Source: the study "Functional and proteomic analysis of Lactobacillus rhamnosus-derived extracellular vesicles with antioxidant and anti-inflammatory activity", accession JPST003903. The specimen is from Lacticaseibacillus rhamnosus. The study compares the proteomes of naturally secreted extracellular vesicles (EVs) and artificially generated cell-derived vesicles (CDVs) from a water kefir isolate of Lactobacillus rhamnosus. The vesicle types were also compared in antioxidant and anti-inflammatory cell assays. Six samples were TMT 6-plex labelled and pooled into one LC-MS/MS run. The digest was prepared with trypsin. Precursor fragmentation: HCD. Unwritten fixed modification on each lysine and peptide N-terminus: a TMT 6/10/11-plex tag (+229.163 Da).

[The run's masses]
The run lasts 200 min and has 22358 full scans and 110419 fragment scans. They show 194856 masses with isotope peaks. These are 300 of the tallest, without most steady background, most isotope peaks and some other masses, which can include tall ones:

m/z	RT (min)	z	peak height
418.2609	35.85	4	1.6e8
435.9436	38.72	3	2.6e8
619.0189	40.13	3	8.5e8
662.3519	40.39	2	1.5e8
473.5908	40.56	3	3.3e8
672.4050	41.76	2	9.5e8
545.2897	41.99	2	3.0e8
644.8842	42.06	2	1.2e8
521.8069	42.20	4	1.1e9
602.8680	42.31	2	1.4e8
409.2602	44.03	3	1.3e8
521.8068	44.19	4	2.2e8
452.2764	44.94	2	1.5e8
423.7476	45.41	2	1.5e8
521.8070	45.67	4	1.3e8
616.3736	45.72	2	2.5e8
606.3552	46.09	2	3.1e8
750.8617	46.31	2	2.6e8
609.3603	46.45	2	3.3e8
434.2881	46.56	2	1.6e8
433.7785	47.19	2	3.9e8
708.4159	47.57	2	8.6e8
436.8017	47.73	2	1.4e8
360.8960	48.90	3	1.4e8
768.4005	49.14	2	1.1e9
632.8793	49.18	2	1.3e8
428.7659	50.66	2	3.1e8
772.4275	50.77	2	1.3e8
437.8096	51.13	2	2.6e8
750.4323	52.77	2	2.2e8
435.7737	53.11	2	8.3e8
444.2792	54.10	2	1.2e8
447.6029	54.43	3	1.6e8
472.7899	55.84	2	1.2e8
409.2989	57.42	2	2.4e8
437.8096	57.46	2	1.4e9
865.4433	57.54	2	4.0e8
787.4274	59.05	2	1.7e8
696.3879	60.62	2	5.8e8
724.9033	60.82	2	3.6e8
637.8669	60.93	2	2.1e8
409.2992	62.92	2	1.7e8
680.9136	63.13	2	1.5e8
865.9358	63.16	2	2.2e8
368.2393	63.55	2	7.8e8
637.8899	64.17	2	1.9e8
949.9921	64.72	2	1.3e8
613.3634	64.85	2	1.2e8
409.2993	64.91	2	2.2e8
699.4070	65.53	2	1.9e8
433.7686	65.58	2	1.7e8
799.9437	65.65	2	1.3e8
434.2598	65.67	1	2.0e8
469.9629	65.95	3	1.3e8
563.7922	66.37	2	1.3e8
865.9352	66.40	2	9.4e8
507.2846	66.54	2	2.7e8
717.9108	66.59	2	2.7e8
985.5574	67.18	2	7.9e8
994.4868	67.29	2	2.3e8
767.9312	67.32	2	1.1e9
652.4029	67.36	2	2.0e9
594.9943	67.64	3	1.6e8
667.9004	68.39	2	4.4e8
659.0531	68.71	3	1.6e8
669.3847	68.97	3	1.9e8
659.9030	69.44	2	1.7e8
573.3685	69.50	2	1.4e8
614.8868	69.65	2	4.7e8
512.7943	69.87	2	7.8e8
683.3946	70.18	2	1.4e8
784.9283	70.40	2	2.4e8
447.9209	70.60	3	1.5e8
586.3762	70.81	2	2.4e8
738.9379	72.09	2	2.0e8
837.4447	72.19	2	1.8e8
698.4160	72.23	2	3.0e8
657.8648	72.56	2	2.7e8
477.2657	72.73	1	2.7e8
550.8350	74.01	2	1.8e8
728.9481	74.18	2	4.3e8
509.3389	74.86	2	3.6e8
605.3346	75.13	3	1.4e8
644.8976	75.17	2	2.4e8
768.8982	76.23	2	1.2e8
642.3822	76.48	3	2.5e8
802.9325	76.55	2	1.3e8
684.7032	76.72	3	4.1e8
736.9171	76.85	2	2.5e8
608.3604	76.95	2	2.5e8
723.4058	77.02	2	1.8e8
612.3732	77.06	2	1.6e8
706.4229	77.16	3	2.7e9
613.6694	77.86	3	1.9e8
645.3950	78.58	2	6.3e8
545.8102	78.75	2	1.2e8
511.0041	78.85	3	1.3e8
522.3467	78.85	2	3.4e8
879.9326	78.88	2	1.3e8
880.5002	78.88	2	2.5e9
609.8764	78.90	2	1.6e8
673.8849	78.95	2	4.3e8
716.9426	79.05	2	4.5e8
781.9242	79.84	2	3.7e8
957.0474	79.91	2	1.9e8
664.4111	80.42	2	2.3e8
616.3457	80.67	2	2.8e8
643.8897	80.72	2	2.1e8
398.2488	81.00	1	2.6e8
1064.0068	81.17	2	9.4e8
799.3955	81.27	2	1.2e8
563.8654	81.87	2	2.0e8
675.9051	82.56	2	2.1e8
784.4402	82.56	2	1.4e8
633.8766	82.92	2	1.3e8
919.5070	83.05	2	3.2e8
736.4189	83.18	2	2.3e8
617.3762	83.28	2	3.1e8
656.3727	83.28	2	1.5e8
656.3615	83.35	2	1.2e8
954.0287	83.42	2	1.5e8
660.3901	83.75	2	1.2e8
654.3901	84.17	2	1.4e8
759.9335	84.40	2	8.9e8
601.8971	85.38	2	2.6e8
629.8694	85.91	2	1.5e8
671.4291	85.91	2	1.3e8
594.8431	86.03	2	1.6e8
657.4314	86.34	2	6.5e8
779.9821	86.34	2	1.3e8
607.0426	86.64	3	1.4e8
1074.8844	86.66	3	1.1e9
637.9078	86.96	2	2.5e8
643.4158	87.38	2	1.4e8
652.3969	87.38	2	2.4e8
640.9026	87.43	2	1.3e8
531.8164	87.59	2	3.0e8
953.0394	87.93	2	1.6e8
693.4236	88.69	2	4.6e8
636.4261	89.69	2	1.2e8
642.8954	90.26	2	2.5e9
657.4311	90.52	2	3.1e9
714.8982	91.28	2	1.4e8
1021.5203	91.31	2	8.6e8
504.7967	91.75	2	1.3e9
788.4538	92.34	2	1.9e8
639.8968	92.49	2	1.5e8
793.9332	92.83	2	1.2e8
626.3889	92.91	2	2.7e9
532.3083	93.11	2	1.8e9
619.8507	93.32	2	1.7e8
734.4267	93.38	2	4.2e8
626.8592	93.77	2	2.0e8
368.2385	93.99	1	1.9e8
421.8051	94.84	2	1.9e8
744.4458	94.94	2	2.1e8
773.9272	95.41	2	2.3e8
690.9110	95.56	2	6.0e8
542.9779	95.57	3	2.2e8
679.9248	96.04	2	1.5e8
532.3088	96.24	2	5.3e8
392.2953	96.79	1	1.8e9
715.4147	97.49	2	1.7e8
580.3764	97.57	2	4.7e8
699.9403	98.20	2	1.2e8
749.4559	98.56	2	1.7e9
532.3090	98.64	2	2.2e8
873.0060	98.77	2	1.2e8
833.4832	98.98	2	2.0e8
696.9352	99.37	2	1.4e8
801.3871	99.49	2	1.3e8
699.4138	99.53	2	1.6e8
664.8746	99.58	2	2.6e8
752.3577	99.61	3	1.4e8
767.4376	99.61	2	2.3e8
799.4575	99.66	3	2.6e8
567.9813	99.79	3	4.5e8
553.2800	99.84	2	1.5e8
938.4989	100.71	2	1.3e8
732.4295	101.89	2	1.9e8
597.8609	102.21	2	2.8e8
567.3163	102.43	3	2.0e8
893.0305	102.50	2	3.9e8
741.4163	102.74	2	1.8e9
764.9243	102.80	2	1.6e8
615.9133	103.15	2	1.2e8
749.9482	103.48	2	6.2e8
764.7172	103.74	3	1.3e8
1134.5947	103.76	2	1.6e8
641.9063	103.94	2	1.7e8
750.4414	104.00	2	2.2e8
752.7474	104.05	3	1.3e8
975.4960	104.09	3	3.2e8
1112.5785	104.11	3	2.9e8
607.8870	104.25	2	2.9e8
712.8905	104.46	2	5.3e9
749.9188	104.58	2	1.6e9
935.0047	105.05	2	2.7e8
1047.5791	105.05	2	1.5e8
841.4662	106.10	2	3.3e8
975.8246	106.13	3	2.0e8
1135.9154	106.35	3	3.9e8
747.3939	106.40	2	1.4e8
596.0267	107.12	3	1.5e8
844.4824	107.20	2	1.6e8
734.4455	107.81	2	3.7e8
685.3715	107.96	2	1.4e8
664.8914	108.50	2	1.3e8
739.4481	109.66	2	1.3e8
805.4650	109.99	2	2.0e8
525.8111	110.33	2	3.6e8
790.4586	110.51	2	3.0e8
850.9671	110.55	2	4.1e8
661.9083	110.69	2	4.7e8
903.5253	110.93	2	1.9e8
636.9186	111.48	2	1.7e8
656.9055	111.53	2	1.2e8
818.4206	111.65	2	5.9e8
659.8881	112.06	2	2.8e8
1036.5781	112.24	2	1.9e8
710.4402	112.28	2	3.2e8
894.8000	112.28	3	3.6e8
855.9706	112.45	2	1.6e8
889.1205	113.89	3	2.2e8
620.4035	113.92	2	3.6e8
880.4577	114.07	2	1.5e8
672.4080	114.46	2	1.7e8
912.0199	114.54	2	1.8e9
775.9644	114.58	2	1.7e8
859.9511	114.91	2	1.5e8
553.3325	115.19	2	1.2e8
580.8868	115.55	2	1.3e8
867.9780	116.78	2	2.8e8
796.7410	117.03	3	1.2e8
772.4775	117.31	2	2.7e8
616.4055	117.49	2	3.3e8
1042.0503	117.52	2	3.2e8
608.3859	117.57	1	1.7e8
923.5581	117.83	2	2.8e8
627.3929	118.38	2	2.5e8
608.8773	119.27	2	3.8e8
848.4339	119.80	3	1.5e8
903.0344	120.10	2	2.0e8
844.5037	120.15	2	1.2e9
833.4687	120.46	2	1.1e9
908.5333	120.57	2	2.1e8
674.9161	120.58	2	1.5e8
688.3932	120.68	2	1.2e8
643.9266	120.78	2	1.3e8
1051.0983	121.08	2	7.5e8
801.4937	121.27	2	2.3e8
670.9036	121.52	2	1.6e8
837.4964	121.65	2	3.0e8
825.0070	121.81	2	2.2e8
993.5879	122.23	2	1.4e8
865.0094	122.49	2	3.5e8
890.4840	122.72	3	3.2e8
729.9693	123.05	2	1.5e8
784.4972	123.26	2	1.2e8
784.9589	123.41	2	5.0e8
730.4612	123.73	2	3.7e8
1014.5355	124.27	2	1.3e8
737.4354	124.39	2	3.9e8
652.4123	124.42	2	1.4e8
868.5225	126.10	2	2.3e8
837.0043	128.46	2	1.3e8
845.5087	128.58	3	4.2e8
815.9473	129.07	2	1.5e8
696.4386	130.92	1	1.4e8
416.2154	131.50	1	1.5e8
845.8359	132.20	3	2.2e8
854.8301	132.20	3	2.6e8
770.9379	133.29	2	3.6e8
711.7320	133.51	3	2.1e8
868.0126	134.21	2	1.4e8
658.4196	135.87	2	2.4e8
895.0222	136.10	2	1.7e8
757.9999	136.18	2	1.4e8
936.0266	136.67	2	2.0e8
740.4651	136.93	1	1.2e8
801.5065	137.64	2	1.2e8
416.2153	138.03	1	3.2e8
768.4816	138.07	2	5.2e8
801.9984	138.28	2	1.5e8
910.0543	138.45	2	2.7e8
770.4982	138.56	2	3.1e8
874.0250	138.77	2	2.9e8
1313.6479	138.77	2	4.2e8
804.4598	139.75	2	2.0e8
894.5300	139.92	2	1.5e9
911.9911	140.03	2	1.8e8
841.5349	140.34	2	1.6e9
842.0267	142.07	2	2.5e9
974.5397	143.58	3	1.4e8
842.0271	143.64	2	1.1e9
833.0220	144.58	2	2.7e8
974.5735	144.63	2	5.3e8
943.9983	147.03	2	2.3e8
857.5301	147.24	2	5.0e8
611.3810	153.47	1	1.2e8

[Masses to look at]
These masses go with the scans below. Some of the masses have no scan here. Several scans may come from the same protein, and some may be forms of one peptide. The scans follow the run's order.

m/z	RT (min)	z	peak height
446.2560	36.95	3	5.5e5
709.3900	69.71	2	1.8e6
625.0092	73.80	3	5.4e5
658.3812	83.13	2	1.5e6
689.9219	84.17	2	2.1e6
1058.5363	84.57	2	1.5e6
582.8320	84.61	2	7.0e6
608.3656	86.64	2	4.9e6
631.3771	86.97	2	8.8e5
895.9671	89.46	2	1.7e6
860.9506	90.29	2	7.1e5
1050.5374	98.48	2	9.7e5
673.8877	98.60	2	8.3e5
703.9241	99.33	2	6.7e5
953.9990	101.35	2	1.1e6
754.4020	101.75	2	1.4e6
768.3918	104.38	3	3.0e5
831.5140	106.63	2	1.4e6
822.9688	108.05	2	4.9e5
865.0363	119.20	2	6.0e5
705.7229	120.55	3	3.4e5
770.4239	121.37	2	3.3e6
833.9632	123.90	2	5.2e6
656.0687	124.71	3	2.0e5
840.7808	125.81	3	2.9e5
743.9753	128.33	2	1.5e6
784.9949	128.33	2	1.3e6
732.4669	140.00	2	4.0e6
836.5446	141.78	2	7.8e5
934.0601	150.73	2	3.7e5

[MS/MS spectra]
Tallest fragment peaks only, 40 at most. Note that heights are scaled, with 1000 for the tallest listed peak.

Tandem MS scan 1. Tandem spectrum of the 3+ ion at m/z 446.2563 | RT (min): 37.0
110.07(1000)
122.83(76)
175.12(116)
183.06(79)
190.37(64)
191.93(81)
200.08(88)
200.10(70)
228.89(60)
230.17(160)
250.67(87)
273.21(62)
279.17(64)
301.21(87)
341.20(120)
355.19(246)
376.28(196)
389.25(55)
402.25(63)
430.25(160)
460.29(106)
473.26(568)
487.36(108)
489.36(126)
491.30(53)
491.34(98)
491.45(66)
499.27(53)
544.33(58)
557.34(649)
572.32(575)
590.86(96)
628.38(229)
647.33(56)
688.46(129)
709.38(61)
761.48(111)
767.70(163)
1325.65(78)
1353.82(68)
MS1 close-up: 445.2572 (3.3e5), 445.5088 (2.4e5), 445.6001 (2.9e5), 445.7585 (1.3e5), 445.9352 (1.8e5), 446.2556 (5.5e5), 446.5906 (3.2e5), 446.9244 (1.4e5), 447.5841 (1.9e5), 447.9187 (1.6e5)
Matches:
1. QDVHAPATLR	99%
Source protein: M13 family peptidase (CYJ91_03940, A0AAP8LX46)
Interpreted peaks: 175.12 [y1], 389.25 [y3], 460.29 [y4], 557.34 [y5], 279.17 [y5^2], 628.38 [y6], 473.26 [b2], 572.32 [b3], 709.38 [b4], 355.19 [b4^2], 544.33 [a3], 110.07 [imm H], 230.17 [tag ion]

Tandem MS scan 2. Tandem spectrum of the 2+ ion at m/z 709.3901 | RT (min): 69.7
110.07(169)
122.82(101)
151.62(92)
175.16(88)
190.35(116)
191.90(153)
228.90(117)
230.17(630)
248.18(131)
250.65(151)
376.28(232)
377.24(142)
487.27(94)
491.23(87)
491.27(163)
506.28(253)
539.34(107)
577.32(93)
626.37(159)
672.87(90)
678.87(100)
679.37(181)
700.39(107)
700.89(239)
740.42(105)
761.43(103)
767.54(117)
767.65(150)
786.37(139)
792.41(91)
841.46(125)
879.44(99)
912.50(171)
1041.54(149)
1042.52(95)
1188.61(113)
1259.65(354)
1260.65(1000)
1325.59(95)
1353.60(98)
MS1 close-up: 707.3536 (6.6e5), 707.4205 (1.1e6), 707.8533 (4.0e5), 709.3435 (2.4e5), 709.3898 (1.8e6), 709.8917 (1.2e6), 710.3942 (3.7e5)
Matches:
1. FEATNSYK	99%
Source protein: KxYKxGKxW signal peptide domain-containing protein (E6L36_06885, A0A7X2J5C7)
Interpreted peaks: 376.28 [y1], 539.34 [y2], 626.37 [y3], 740.42 [y4], 841.46 [y5], 912.50 [y6], 1041.54 [y7], 377.24 [b1], 506.28 [b2], 577.32 [b3], 792.41 [b5], 879.44 [b6], 700.39 [p-H2O^2], 700.89 [p-NH3^2], 230.17 [tag ion]

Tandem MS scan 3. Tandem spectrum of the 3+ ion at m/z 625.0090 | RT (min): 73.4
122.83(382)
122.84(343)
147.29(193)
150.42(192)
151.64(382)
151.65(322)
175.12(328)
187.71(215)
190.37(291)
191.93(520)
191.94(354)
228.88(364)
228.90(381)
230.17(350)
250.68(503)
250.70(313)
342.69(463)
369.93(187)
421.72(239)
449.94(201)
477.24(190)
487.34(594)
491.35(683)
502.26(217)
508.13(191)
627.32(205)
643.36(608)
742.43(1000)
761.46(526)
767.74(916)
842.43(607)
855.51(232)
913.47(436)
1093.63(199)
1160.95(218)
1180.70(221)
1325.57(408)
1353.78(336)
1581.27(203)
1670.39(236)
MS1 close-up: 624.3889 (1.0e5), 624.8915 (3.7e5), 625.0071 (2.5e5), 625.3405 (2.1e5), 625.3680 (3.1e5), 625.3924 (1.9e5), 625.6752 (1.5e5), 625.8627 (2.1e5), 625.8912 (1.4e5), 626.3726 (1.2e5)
Matches: unassigned

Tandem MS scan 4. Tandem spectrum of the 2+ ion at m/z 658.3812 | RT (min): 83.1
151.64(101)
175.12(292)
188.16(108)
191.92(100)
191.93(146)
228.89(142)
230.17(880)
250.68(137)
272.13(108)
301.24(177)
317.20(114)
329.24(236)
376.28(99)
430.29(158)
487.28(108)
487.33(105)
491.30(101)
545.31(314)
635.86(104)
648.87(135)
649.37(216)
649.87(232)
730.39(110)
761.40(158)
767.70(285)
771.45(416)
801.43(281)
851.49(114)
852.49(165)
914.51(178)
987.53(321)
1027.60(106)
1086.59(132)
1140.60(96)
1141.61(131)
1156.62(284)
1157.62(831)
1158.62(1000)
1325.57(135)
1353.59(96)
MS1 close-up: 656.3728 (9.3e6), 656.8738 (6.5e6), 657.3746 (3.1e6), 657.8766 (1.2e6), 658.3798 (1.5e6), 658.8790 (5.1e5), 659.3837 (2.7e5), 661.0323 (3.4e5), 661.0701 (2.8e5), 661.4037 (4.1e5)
Matches:
1. VTDANALLNR	99%
Source protein: DNA/RNA endonuclease (CYJ91_03630, A0AAP8J3I4)
Interpreted peaks: 175.12 [y1], 771.45 [y7], 987.53 [y9], 329.24 [b1], 430.29 [b2], 545.31 [b3], 730.39 [b5], 801.43 [b6], 914.51 [b7], 1027.60 [b8], 272.13 [y2-NH3], 301.24 [a1], 649.37 [p-H2O^2], 649.87 [p-NH3^2], 230.17 [tag ion]

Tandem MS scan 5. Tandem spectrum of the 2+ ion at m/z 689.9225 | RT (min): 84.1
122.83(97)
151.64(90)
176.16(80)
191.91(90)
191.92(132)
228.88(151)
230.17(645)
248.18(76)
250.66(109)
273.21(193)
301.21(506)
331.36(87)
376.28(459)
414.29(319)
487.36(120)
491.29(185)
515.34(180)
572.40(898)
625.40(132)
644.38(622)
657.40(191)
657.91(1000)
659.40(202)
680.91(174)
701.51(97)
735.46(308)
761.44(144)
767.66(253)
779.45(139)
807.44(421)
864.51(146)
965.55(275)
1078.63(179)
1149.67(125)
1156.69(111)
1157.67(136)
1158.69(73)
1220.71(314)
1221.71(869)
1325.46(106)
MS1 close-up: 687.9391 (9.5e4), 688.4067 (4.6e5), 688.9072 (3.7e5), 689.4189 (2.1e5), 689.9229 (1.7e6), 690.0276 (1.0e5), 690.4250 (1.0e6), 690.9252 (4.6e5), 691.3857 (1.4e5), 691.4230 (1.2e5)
Matches:
1. ALTEYPVK	99%
Source protein: tRNA N6-adenosine threonylcarbamoyltransferase (tsaD, A0A0D6U5E8)
Interpreted peaks: 376.28 [y1], 572.40 [y3], 735.46 [y4], 864.51 [y5], 965.55 [y6], 1078.63 [y7], 301.21 [b1], 414.29 [b2], 515.34 [b3], 644.38 [b4], 807.44 [b5], 273.21 [a1], 779.45 [a5], 680.91 [p-H2O^2], 230.17 [tag ion]

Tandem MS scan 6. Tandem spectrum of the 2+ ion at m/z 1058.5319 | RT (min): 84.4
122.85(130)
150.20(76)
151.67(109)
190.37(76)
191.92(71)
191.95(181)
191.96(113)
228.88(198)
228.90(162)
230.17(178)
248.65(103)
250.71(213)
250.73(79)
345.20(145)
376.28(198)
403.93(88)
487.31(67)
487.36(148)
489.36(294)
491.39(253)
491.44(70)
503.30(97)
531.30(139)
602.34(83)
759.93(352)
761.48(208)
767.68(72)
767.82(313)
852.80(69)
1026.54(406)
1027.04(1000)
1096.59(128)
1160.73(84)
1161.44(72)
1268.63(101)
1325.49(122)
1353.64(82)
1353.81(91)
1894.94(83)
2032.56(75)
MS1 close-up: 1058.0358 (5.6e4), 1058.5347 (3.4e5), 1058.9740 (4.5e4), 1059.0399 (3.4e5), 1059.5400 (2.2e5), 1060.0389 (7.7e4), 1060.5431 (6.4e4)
Matches:
1. DSVAM(ox)VGDNYNTDIK	99%
Source protein: Acid sugar phosphatase (HWN39_02465, A0A7Y7QFC9)
Interpreted peaks: 376.28 [y1], 489.36 [y2], 1096.59 [y7], 1268.63 [y9], 345.20 [b1], 531.30 [b3], 602.34 [b4], 503.30 [a3], 1026.54 [p-CH4SO^2], 230.17 [tag ion]

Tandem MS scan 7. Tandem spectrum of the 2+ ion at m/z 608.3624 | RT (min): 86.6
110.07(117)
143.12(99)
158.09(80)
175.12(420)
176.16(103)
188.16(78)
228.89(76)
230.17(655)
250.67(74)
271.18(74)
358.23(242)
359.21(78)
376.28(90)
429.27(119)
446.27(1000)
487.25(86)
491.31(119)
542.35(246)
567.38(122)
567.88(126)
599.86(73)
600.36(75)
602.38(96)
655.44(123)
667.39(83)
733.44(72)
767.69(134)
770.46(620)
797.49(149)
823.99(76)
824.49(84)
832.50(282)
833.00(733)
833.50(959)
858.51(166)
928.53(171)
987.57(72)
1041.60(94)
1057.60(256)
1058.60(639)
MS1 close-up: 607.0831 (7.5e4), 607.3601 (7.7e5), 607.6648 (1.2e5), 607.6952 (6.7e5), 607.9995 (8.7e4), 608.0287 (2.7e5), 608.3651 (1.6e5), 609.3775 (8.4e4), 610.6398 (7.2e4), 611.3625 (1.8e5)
Matches:
1. QALLDTGLR	90%
Source protein: Acid sugar phosphatase (HWN39_02465, A0A7Y7QFC9)
Interpreted peaks: 175.12 [y1], 446.27 [y4], 858.51 [y8], 358.23 [b1], 429.27 [b2], 542.35 [b3], 655.44 [b4], 770.46 [b5], 928.53 [b7], 158.09 [y1-NH3], 271.18 [y2-NH3], 599.86 [p-NH3^2], 230.17 [tag ion], 600.36 [p-NH3^2 13C]

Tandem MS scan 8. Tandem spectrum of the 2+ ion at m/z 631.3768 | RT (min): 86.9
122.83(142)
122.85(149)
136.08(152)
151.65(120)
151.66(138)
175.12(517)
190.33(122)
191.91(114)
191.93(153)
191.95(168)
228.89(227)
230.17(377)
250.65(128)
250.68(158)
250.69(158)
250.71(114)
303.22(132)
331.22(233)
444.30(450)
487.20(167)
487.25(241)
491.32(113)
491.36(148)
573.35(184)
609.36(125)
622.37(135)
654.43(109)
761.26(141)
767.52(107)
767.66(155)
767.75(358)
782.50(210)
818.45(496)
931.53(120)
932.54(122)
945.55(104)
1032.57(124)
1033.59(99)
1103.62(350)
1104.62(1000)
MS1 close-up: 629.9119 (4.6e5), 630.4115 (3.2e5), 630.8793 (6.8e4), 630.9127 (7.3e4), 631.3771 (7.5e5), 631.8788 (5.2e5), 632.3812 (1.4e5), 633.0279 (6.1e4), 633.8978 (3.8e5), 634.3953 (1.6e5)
Matches:
1. TLPLQYAAR	99%
Source protein: M13 family peptidase (CYJ91_03940, A0AAP8LX46)
Interpreted peaks: 175.12 [y1], 818.45 [y7], 931.53 [y8], 331.22 [b1], 444.30 [b2], 654.43 [b4], 782.50 [b5], 945.55 [b6], 303.22 [a1], 622.37 [p-H2O^2], 136.08 [imm Y], 230.17 [tag ion], 932.54 [y8 13C]

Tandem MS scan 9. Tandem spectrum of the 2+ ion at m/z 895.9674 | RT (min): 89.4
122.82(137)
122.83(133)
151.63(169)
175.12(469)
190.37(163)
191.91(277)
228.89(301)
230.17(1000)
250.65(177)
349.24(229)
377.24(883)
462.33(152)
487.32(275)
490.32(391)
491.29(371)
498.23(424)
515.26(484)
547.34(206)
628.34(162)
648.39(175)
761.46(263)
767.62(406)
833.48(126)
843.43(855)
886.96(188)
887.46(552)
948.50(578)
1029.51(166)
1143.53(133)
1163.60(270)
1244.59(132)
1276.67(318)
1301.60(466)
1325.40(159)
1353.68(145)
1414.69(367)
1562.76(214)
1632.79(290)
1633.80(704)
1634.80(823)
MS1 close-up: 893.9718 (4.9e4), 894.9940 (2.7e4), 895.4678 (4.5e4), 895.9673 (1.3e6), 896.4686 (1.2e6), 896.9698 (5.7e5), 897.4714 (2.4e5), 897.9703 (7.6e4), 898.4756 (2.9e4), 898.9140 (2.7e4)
Matches:
1. FIGTNADTNLPNER	99%
Source protein: Acid sugar phosphatase (HWN39_02465, A0A7Y7QFC9)
Interpreted peaks: 175.12 [y1], 515.26 [y4], 628.34 [y5], 843.43 [y7], 1029.51 [y9], 1143.53 [y10], 1244.59 [y11], 1301.60 [y12], 1414.69 [y13], 377.24 [b1], 490.32 [b2], 547.34 [b3], 648.39 [b4], 833.48 [b6], 948.50 [b7], 1163.60 [b9], 1276.67 [b10], 498.23 [y4-NH3], 349.24 [a1], 462.33 [a2], 886.96 [p-H2O^2], 887.46 [p-NH3^2], 230.17 [tag ion]

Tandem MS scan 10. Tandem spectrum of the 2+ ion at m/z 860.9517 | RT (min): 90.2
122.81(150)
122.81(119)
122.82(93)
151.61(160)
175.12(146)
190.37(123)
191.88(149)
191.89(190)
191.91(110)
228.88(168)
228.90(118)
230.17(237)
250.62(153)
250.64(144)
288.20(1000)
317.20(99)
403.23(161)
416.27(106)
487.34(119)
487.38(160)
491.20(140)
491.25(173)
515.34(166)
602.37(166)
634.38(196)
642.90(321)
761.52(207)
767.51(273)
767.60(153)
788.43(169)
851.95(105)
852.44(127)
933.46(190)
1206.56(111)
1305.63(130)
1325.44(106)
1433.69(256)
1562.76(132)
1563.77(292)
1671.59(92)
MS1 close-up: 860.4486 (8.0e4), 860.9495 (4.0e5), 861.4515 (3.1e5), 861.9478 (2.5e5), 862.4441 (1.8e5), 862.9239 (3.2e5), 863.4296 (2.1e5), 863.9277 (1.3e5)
Matches:
1. SVVSADSNLTDDIR	99%
Source protein: M13 family peptidase (CYJ91_03940, A0AAP8LX46)
Interpreted peaks: 175.12 [y1], 288.20 [y2], 403.23 [y3], 933.46 [y8], 1206.56 [y11], 1305.63 [y12], 317.20 [b1], 416.27 [b2], 515.34 [b3], 602.37 [b4], 788.43 [b6], 1433.69 [b12], 851.95 [p-H2O^2], 852.44 [p-NH3^2], 230.17 [tag ion]

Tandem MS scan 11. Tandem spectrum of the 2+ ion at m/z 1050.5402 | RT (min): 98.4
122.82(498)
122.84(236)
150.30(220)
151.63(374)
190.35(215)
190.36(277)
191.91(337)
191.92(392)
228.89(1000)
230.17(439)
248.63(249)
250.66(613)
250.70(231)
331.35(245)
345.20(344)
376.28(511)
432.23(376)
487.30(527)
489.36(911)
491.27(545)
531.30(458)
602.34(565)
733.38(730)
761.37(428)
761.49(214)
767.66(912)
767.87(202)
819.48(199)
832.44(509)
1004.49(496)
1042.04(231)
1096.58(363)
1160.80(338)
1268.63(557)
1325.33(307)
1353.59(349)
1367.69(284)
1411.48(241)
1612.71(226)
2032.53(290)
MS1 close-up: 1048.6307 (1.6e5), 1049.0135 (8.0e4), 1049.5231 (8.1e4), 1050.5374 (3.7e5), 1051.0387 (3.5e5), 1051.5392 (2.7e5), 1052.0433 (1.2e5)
Relative to scan 6, this peptide measures about 15.98 Da lighter. Shared peaks include that scan's b1, b3, b4, y1, y2, y7 and y9.
Matches:
1. DSVAMVGDNYNTDIK	99%
Source protein: Acid sugar phosphatase (HWN39_02465, A0A7Y7QFC9)
Interpreted peaks: 376.28 [y1], 489.36 [y2], 819.48 [y5], 1096.58 [y7], 1268.63 [y9], 345.20 [b1], 432.23 [b2], 531.30 [b3], 602.34 [b4], 733.38 [b5], 832.44 [b6], 1004.49 [b8], 230.17 [tag ion]

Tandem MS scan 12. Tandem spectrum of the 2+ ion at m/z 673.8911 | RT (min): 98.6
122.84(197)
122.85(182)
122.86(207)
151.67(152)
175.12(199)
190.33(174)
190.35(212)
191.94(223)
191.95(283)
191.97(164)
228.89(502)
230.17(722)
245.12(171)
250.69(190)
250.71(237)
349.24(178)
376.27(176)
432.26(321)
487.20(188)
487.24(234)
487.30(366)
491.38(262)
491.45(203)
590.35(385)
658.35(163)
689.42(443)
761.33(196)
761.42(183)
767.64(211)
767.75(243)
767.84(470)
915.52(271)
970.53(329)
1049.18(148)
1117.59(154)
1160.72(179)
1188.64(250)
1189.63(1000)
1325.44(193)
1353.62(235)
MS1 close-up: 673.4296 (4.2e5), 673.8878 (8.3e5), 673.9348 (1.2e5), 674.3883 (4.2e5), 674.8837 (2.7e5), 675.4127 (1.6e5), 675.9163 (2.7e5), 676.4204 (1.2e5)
Matches:
1. FGGVVPEVASR	90%
Source protein: tRNA N6-adenosine threonylcarbamoyltransferase (tsaD, A0A0D6U5E8)
Interpreted peaks: 175.12 [y1], 432.26 [y4], 658.35 [y6], 970.53 [y10], 590.35 [b4], 689.42 [b5], 915.52 [b7], 245.12 [y2-NH3], 349.24 [a1], 230.17 [tag ion]

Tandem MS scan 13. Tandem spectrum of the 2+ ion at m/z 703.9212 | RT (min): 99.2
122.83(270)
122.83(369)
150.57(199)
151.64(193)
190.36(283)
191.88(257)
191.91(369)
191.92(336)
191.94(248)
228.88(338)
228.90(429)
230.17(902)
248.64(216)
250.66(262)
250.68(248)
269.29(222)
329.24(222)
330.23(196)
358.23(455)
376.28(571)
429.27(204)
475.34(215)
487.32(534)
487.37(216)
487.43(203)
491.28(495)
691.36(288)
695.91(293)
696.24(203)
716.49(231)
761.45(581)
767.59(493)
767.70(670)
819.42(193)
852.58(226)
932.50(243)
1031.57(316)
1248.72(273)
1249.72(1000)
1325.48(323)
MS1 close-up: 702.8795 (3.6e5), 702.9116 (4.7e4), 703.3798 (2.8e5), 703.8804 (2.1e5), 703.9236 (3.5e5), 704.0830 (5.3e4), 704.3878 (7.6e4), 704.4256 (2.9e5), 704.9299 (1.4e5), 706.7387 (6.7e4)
Matches:
1. QAFDQLVK	99%
Source protein: M13 family peptidase (CYJ91_03940, A0AAP8LX46)
Interpreted peaks: 376.28 [y1], 475.34 [y2], 716.49 [y4], 358.23 [b1], 429.27 [b2], 691.36 [b4], 819.42 [b5], 932.50 [b6], 1031.57 [b7], 330.23 [a1], 230.17 [tag ion]

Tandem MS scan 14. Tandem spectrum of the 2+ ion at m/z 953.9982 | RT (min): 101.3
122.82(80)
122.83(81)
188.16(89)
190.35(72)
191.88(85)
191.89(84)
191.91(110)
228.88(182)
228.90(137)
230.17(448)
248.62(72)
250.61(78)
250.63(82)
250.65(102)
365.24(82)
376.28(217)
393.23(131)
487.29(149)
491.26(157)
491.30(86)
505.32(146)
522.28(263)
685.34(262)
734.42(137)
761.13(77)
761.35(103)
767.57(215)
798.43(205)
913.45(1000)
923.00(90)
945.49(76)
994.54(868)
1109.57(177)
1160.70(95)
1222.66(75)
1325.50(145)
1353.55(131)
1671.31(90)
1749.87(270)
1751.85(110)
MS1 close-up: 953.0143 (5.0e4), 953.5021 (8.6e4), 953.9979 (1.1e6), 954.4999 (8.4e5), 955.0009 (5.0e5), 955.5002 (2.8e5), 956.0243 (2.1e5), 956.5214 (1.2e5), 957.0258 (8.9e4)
Matches:
1. YEYIDPYTQEK	99%
Source protein: KxYKxGKxW signal peptide domain-containing protein (E6L36_06885, A0A7X2J5C7)
Interpreted peaks: 376.28 [y1], 505.32 [y2], 734.42 [y4], 994.54 [y6], 1109.57 [y7], 1222.66 [y8], 393.23 [b1], 522.28 [b2], 685.34 [b3], 798.43 [b4], 913.45 [b5], 365.24 [a1], 945.49 [p-NH3^2], 230.17 [tag ion]

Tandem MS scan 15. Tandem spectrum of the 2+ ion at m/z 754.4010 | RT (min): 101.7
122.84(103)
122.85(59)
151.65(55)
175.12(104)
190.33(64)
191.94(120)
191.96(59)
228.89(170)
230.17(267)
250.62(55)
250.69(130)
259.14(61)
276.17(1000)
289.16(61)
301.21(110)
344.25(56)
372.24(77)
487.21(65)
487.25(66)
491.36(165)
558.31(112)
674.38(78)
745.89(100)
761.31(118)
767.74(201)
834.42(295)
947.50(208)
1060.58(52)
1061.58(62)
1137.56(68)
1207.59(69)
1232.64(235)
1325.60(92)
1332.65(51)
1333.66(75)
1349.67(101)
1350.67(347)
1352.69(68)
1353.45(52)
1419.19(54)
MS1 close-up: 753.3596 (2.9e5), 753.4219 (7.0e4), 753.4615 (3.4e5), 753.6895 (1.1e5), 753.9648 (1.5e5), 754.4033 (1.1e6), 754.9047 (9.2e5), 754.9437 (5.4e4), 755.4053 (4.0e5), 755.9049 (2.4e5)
Matches:
1. AAGEFEIIGDTR	99%
Source protein: tRNA N6-adenosine threonylcarbamoyltransferase (tsaD, A0A0D6U5E8)
Interpreted peaks: 175.12 [y1], 276.17 [y2], 674.38 [y6], 1207.59 [y11], 301.21 [b1], 372.24 [b2], 558.31 [b4], 834.42 [b6], 947.50 [b7], 1060.58 [b8], 1232.64 [b10], 259.14 [y2-NH3], 344.25 [a2], 745.89 [p-NH3^2], 230.17 [tag ion], 1061.58 [b8 13C]

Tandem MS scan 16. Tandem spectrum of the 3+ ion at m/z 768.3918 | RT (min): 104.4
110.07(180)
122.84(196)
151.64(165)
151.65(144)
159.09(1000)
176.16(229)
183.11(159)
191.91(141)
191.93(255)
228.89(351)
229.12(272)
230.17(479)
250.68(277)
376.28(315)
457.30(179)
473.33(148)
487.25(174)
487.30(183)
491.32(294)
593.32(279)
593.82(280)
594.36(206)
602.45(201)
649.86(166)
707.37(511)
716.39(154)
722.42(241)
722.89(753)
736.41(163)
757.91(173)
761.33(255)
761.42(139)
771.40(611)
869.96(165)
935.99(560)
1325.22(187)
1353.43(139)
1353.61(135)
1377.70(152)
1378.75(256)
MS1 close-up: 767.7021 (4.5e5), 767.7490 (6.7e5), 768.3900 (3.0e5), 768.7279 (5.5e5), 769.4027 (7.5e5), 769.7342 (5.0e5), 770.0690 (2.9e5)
Matches:
1. QVHQPTHQIDQLTDWEV	99%
Source protein: Acid sugar phosphatase (HWN39_02465, A0A7Y7QFC9)
Interpreted peaks: 457.30 [b2], 594.36 [b3], 722.42 [b4], 593.32 [b8^2], 649.86 [b9^2], 707.37 [b10^2], 771.40 [b11^2], 935.99 [b14^2], 229.12 [y2-H2O], 869.96 [b13-NH3^2], 110.07 [imm H], 159.09 [imm W], 230.17 [tag ion], 593.82 [b8^2 13C]

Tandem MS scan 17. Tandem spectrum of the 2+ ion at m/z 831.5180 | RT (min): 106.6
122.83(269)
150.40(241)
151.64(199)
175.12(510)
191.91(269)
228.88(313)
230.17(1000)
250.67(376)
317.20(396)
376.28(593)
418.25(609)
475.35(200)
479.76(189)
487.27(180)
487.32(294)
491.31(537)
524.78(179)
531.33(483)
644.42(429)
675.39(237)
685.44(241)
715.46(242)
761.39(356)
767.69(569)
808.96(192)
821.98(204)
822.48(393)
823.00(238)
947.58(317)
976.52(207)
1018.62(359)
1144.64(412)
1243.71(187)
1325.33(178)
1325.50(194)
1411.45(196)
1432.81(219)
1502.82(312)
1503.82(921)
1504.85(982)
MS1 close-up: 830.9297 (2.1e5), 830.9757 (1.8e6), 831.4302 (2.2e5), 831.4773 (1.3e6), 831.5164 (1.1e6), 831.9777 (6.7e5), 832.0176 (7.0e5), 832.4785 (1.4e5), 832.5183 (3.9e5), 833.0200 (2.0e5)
Matches:
1. STLIASAQSVVK	99%
Source protein: KxYKxGKxW signal peptide domain-containing protein (E6L36_06885, A0A7X2J5C7)
Interpreted peaks: 376.28 [y1], 475.35 [y2], 947.58 [y7], 1018.62 [y8], 317.20 [b1], 418.25 [b2], 531.33 [b3], 644.42 [b4], 715.46 [b5], 823.00 [p-NH3^2], 230.17 [tag ion]
Probably mixed in: STVGTATEALNVIR, 2+, precursor 830.97. Ions: 175.12 [y1], 675.39 [b5], 685.44 [y6], 976.52 [b8], 1144.64 [y11]

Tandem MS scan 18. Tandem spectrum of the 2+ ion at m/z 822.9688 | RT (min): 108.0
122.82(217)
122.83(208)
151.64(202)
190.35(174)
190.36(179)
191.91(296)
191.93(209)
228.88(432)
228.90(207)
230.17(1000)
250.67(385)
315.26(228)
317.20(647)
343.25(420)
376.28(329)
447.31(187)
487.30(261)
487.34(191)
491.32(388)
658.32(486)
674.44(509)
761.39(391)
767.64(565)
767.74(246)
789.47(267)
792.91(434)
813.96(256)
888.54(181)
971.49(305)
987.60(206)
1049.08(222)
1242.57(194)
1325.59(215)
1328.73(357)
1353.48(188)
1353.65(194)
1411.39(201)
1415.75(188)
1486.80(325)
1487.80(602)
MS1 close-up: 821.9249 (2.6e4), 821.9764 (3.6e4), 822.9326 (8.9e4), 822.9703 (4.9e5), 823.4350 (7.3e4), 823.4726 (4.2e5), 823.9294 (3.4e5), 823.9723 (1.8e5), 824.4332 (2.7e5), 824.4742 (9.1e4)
Matches:
1. SPEDVVDNLAK	99%
Source protein: Acid sugar phosphatase (HWN39_02465, A0A7Y7QFC9)
Interpreted peaks: 376.28 [y1], 447.31 [y2], 674.44 [y4], 789.47 [y5], 888.54 [y6], 987.60 [y7], 1328.73 [y10], 317.20 [b1], 658.32 [b4], 971.49 [b7], 813.96 [p-H2O^2], 230.17 [tag ion]

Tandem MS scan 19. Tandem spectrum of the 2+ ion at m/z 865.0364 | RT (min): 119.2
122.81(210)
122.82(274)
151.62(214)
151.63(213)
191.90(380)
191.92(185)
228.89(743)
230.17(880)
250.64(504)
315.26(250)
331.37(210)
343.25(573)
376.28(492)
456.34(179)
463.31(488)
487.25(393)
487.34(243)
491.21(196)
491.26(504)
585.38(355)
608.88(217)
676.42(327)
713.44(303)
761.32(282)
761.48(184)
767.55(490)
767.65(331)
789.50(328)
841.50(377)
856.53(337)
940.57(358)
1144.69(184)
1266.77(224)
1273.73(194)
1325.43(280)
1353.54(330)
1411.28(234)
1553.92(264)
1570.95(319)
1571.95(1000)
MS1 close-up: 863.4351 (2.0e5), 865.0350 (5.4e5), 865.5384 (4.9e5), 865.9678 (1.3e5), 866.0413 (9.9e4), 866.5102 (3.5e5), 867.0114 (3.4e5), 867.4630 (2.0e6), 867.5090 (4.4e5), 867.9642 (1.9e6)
Matches:
1. LLEQQVLNVSK	99%
Source protein: Winged helix-turn-helix transcriptional regulator (HWN39_14240, A0A7Y7QIQ0)
Interpreted peaks: 376.28 [y1], 463.31 [y2], 676.42 [y4], 789.50 [y5], 1144.69 [y8], 1273.73 [y9], 343.25 [b1], 456.34 [b2], 585.38 [b3], 713.44 [b4], 841.50 [b5], 940.57 [b6], 1266.77 [b9], 315.26 [a1], 856.53 [p-NH3^2], 230.17 [tag ion]

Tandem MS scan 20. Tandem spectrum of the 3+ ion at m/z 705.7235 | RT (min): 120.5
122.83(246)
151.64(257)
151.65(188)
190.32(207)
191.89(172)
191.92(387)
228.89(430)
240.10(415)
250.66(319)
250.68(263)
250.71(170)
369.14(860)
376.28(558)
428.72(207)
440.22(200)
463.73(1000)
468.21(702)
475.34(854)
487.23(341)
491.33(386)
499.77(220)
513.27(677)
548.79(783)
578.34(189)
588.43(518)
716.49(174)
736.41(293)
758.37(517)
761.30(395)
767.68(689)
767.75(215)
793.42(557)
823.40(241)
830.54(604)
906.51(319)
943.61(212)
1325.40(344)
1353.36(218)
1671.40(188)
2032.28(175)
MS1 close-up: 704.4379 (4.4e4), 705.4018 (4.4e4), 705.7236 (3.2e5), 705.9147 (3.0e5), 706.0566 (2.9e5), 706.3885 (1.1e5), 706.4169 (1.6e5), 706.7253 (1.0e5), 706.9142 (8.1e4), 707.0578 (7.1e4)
Matches:
1. EHFDPAVALLGGTDSK	99%
Source protein: KxYKxGKxW signal peptide domain-containing protein (E6L36_06885, A0A7X2J5C7)
Interpreted peaks: 376.28 [y1], 578.34 [y3], 736.41 [y5], 793.42 [y6], 906.51 [y7], 758.37 [b4], 463.73 [b6^2], 513.27 [b7^2], 548.79 [b8^2]

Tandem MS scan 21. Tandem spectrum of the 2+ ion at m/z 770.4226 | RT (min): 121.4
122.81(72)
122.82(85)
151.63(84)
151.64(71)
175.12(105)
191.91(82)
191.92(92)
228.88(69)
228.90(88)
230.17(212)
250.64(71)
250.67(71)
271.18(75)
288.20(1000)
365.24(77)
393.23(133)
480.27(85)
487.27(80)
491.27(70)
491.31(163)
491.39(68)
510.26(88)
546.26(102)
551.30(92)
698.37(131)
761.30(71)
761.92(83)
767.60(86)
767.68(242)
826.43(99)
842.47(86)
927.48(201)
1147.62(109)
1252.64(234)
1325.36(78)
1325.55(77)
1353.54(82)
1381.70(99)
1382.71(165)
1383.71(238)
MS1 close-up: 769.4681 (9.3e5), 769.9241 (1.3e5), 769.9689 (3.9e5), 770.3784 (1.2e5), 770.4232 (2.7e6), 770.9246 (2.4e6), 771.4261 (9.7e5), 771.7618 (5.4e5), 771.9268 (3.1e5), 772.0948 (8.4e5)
Matches:
1. YSAFAGTPLDLR	99%
Source protein: Cysteine hydrolase (E6L36_00885, A0A508YQ61)
Interpreted peaks: 175.12 [y1], 288.20 [y2], 842.47 [y8], 1147.62 [y11], 393.23 [b1], 480.27 [b2], 551.30 [b3], 698.37 [b4], 826.43 [b6], 927.48 [b7], 1252.64 [b10], 271.18 [y2-NH3], 365.24 [a1], 230.17 [tag ion]

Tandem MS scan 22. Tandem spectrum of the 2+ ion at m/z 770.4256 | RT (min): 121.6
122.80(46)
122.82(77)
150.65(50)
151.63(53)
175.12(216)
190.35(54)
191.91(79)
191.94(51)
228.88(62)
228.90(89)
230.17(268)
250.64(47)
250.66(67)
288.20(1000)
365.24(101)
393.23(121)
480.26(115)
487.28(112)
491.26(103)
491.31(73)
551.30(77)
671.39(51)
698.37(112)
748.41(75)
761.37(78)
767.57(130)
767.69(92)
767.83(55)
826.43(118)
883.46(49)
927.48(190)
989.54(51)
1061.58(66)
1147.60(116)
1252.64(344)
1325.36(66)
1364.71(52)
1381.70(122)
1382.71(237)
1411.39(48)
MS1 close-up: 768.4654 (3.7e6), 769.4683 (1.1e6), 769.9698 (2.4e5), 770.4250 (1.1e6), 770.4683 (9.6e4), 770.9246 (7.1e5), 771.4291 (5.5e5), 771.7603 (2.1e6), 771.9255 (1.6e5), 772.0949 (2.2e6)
The same precursor as scan 21 and at about the same time. Recurring here: scan 21's b3, b4, b6, b7, b10, y1, y2 and y11.
Matches:
1. YSAFAGTPLDLR	99%
Source protein: Cysteine hydrolase (E6L36_00885, A0A508YQ61)
Interpreted peaks: 175.12 [y1], 288.20 [y2], 989.54 [y9], 1147.60 [y11], 393.23 [b1], 480.26 [b2], 551.30 [b3], 698.37 [b4], 826.43 [b6], 927.48 [b7], 1252.64 [b10], 365.24 [a1], 230.17 [tag ion]

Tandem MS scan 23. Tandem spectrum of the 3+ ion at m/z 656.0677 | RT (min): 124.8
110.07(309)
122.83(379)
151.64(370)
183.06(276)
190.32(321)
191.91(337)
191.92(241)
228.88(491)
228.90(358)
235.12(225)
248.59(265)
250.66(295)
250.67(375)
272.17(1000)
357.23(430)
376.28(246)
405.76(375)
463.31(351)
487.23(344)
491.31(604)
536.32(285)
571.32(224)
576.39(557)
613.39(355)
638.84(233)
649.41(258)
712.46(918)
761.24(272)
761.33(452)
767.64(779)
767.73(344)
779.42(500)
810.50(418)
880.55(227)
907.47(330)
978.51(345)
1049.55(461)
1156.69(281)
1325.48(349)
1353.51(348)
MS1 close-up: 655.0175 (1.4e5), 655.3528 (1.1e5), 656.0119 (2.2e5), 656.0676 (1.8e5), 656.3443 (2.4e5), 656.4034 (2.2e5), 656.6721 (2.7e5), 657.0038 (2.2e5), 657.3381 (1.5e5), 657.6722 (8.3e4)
Matches:
1. VNAVVPAYLPHLSK	99%
Source protein: M13 family peptidase (CYJ91_03940, A0AAP8LX46)
Interpreted peaks: 376.28 [y1], 463.31 [y2], 576.39 [y3], 357.23 [y4^2], 810.50 [y5], 405.76 [y5^2], 613.39 [b4], 712.46 [b5], 880.55 [b7], 1156.69 [b9], 110.07 [imm H]

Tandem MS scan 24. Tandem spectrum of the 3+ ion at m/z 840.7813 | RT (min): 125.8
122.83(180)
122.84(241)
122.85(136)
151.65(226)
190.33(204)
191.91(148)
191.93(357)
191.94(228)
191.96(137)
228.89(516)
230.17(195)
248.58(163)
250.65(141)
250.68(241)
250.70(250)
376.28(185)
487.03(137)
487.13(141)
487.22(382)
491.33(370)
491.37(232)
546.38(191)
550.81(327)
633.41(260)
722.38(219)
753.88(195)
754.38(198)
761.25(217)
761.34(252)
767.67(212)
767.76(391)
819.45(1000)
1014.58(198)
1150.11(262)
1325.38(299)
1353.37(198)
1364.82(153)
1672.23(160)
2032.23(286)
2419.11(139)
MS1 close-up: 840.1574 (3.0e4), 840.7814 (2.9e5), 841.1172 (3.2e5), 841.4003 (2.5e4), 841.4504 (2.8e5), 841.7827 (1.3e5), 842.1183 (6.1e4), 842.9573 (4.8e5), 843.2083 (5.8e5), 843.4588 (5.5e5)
Matches:
1. AM(ox)DKEDNLDFSFSGLK	90%
Source protein: tRNA N6-adenosine threonylcarbamoyltransferase (tsaD, A0A0D6U5E8)
Interpreted peaks: 376.28 [y1], 546.38 [y3], 633.41 [y4], 1014.58 [y7], 753.88 [b9^2], 819.45 [p-CH4SO^3], 230.17 [tag ion], 754.38 [b9^2 13C]

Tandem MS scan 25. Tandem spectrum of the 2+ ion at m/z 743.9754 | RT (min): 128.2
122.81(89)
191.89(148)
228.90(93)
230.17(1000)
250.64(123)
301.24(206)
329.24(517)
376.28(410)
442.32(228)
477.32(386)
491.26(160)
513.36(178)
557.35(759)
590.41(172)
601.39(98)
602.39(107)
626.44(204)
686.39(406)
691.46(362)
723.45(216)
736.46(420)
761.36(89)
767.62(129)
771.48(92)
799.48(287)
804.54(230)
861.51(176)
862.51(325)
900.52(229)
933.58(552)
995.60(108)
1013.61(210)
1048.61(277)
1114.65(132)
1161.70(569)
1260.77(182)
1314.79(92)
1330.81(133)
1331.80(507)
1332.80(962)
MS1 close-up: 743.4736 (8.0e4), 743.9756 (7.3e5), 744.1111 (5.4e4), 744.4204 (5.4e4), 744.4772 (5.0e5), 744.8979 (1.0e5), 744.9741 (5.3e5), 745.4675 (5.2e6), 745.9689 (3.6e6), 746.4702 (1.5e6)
Matches:
1. ILGIPYPAGK	60%
Source protein: tRNA N6-adenosine threonylcarbamoyltransferase (tsaD, A0A0D6U5E8), if the peptide is right
Interpreted peaks: 376.28 [y1], 601.39 [y4], 861.51 [y6], 513.36 [b3], 626.44 [b4], 230.17 [tag ion]

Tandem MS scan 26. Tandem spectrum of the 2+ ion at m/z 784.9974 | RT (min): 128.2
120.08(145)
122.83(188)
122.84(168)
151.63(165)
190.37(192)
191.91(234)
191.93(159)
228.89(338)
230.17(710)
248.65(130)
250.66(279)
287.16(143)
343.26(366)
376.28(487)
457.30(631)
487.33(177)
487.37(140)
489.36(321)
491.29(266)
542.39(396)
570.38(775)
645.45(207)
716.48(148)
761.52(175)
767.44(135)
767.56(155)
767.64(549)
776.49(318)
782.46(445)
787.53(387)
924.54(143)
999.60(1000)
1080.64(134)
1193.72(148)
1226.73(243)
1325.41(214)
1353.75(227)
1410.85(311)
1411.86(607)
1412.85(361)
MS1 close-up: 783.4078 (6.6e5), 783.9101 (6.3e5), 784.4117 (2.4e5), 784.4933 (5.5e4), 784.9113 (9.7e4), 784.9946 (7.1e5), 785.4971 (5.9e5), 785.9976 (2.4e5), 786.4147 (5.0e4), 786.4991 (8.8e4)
Matches:
1. LNLPDAAGVLK	99%
Source protein: KxYKxGKxW signal peptide domain-containing protein (E6L36_06885, A0A7X2J5C7)
Interpreted peaks: 376.28 [y1], 489.36 [y2], 645.45 [y4], 716.48 [y5], 787.53 [y6], 999.60 [y8], 1226.73 [y10], 343.26 [b1], 457.30 [b2], 570.38 [b3], 782.46 [b5], 924.54 [b7], 1193.72 [b10], 542.39 [a3], 776.49 [p-NH3^2], 230.17 [tag ion]

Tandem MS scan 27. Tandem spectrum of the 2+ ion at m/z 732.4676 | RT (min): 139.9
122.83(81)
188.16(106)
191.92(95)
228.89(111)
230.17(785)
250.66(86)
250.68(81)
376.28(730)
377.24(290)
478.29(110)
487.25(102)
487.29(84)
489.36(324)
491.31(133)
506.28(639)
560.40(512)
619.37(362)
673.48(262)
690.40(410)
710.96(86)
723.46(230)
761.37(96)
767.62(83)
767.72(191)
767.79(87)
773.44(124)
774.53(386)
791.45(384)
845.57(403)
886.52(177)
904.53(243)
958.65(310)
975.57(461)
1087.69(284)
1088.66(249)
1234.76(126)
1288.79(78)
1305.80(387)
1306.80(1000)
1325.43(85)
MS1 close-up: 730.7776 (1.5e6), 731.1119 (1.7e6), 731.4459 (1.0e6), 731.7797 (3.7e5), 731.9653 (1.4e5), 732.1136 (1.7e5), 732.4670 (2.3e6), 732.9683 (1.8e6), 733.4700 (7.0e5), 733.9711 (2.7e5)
Matches:
1. FELATLAIK	99%
Source protein: Acid sugar phosphatase (HWN39_02465, A0A7Y7QFC9)
Interpreted peaks: 376.28 [y1], 489.36 [y2], 560.40 [y3], 673.48 [y4], 774.53 [y5], 845.57 [y6], 958.65 [y7], 1087.69 [y8], 377.24 [b1], 506.28 [b2], 619.37 [b3], 690.40 [b4], 791.45 [b5], 904.53 [b6], 975.57 [b7], 1088.66 [b8], 773.44 [b5-H2O], 886.52 [b6-H2O], 478.29 [a2], 723.46 [p-H2O^2], 230.17 [tag ion]

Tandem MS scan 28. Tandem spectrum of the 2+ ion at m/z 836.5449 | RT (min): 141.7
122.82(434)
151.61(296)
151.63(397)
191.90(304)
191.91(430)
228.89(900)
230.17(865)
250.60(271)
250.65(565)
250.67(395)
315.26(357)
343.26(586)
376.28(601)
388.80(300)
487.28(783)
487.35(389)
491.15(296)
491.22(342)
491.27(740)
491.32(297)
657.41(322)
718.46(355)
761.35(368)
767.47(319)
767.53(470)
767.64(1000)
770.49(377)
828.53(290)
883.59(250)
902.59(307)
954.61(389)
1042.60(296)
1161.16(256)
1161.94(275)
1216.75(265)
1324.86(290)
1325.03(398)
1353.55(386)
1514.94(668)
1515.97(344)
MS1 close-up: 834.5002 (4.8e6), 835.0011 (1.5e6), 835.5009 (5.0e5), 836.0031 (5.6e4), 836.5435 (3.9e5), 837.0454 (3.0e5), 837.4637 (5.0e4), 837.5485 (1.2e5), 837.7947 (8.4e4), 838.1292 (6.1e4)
Matches:
1. ILSNIIATQIK	99%
Source protein: tRNA N6-adenosine threonylcarbamoyltransferase (tsaD, A0A0D6U5E8)
Interpreted peaks: 376.28 [y1], 718.46 [y4], 902.59 [y6], 1216.75 [y9], 343.26 [b1], 657.41 [b4], 770.49 [b5], 883.59 [b6], 954.61 [b7], 315.26 [a1], 230.17 [tag ion]

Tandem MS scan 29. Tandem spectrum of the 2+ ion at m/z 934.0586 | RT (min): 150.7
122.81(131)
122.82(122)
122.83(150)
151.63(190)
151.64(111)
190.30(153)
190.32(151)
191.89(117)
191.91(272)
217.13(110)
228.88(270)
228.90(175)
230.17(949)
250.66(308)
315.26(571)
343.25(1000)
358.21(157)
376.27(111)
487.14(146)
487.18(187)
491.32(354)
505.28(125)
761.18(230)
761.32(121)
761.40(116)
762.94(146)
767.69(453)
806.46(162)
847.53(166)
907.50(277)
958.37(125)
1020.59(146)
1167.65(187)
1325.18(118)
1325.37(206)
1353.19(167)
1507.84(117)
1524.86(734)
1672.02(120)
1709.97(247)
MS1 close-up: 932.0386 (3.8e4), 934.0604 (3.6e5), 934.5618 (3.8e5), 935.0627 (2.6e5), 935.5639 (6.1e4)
Matches:
1. IPFLFLTNNTTK	99%
Source protein: Acid sugar phosphatase (HWN39_02465, A0A7Y7QFC9)
Interpreted peaks: 376.27 [y1], 806.46 [y5], 907.50 [y6], 1020.59 [y7], 1167.65 [y8], 1524.86 [y11], 762.94 [y11^2], 343.25 [b1], 847.53 [b5], 1507.84 [y11-NH3], 315.26 [a1], 358.21 [int PFL], 505.28 [int PFLF], 230.17 [tag ion]

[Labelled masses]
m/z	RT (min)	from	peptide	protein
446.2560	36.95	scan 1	QDVHAPATLR	M13 family peptidase (A0AAP8LX46)
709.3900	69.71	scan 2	FEATNSYK	KxYKxGKxW signal peptide domain-containing protein (A0A7X2J5C7)
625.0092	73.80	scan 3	unlabelled	-
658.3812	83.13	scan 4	VTDANALLNR	DNA/RNA endonuclease (A0AAP8J3I4)
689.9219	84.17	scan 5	ALTEYPVK	tsaD
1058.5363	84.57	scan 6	DSVAM(ox)VGDNYNTDIK	Acid sugar phosphatase (A0A7Y7QFC9)
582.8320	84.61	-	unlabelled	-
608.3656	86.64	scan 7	QALLDTGLR	Acid sugar phosphatase (A0A7Y7QFC9)
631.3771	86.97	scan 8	TLPLQYAAR	M13 family peptidase (A0AAP8LX46)
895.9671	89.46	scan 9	FIGTNADTNLPNER	Acid sugar phosphatase (A0A7Y7QFC9)
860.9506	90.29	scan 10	SVVSADSNLTDDIR	M13 family peptidase (A0AAP8LX46)
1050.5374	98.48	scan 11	DSVAMVGDNYNTDIK	Acid sugar phosphatase (A0A7Y7QFC9)
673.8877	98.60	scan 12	FGGVVPEVASR	tsaD
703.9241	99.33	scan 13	QAFDQLVK	M13 family peptidase (A0AAP8LX46)
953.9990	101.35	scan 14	YEYIDPYTQEK	KxYKxGKxW signal peptide domain-containing protein (A0A7X2J5C7)
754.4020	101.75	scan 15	AAGEFEIIGDTR	tsaD
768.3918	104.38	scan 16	QVHQPTHQIDQLTDWEV	Acid sugar phosphatase (A0A7Y7QFC9)
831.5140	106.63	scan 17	STLIASAQSVVK	KxYKxGKxW signal peptide domain-containing protein (A0A7X2J5C7)
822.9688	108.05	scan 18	SPEDVVDNLAK	Acid sugar phosphatase (A0A7Y7QFC9)
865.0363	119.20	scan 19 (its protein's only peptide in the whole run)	LLEQQVLNVSK	Winged helix-turn-helix transcriptional regulator (A0A7Y7QIQ0) (rests on one peptide)
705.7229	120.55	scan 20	EHFDPAVALLGGTDSK	KxYKxGKxW signal peptide domain-containing protein (A0A7X2J5C7)
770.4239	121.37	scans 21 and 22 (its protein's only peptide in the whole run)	YSAFAGTPLDLR	Cysteine hydrolase (A0A508YQ61) (rests on one peptide)
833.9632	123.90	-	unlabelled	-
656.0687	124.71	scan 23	VNAVVPAYLPHLSK	M13 family peptidase (A0AAP8LX46)
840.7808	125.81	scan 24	AM(ox)DKEDNLDFSFSGLK	tsaD
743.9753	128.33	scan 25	ILGIPYPAGK (uncertain)	tsaD, if the peptide is right
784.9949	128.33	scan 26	LNLPDAAGVLK	KxYKxGKxW signal peptide domain-containing protein (A0A7X2J5C7)
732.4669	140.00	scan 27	FELATLAIK	Acid sugar phosphatase (A0A7Y7QFC9)
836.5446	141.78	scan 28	ILSNIIATQIK	tsaD
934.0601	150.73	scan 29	IPFLFLTNNTTK	Acid sugar phosphatase (A0A7Y7QFC9)

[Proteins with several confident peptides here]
- Scans 1, 8, 10, 13 and 23: 5 peptides of M13 family peptidase (CYJ91_03940, A0AAP8LX46). These scans cover residues 29-42, 58-66, 243-256, 506-513 and 587-596 of its 632 residues.
- Scans 2, 14, 17, 20 and 26: 5 peptides of KxYKxGKxW signal peptide domain-containing protein (E6L36_06885, A0A7X2J5C7). These scans cover residues 198-213, 240-250, 521-528, 547-558 and 803-813 of its 913 residues.
- Scans 5, 12, 15, 24 and 28: 5 peptides of tRNA N6-adenosine threonylcarbamoyltransferase (tsaD, A0A0D6U5E8). These scans cover residues 28-38, 43-53, 150-161, 202-217 and 258-265 of its 340 residues. Scan 25 may belong here too.
- Scans 6, 7, 9, 11, 16, 18, 27 and 29: 7 peptides of Acid sugar phosphatase (HWN39_02465, A0A7Y7QFC9). These scans cover residues 36-58, 103-111, 133-141, 146-159, 203-217 and 242-258 of its 258 residues.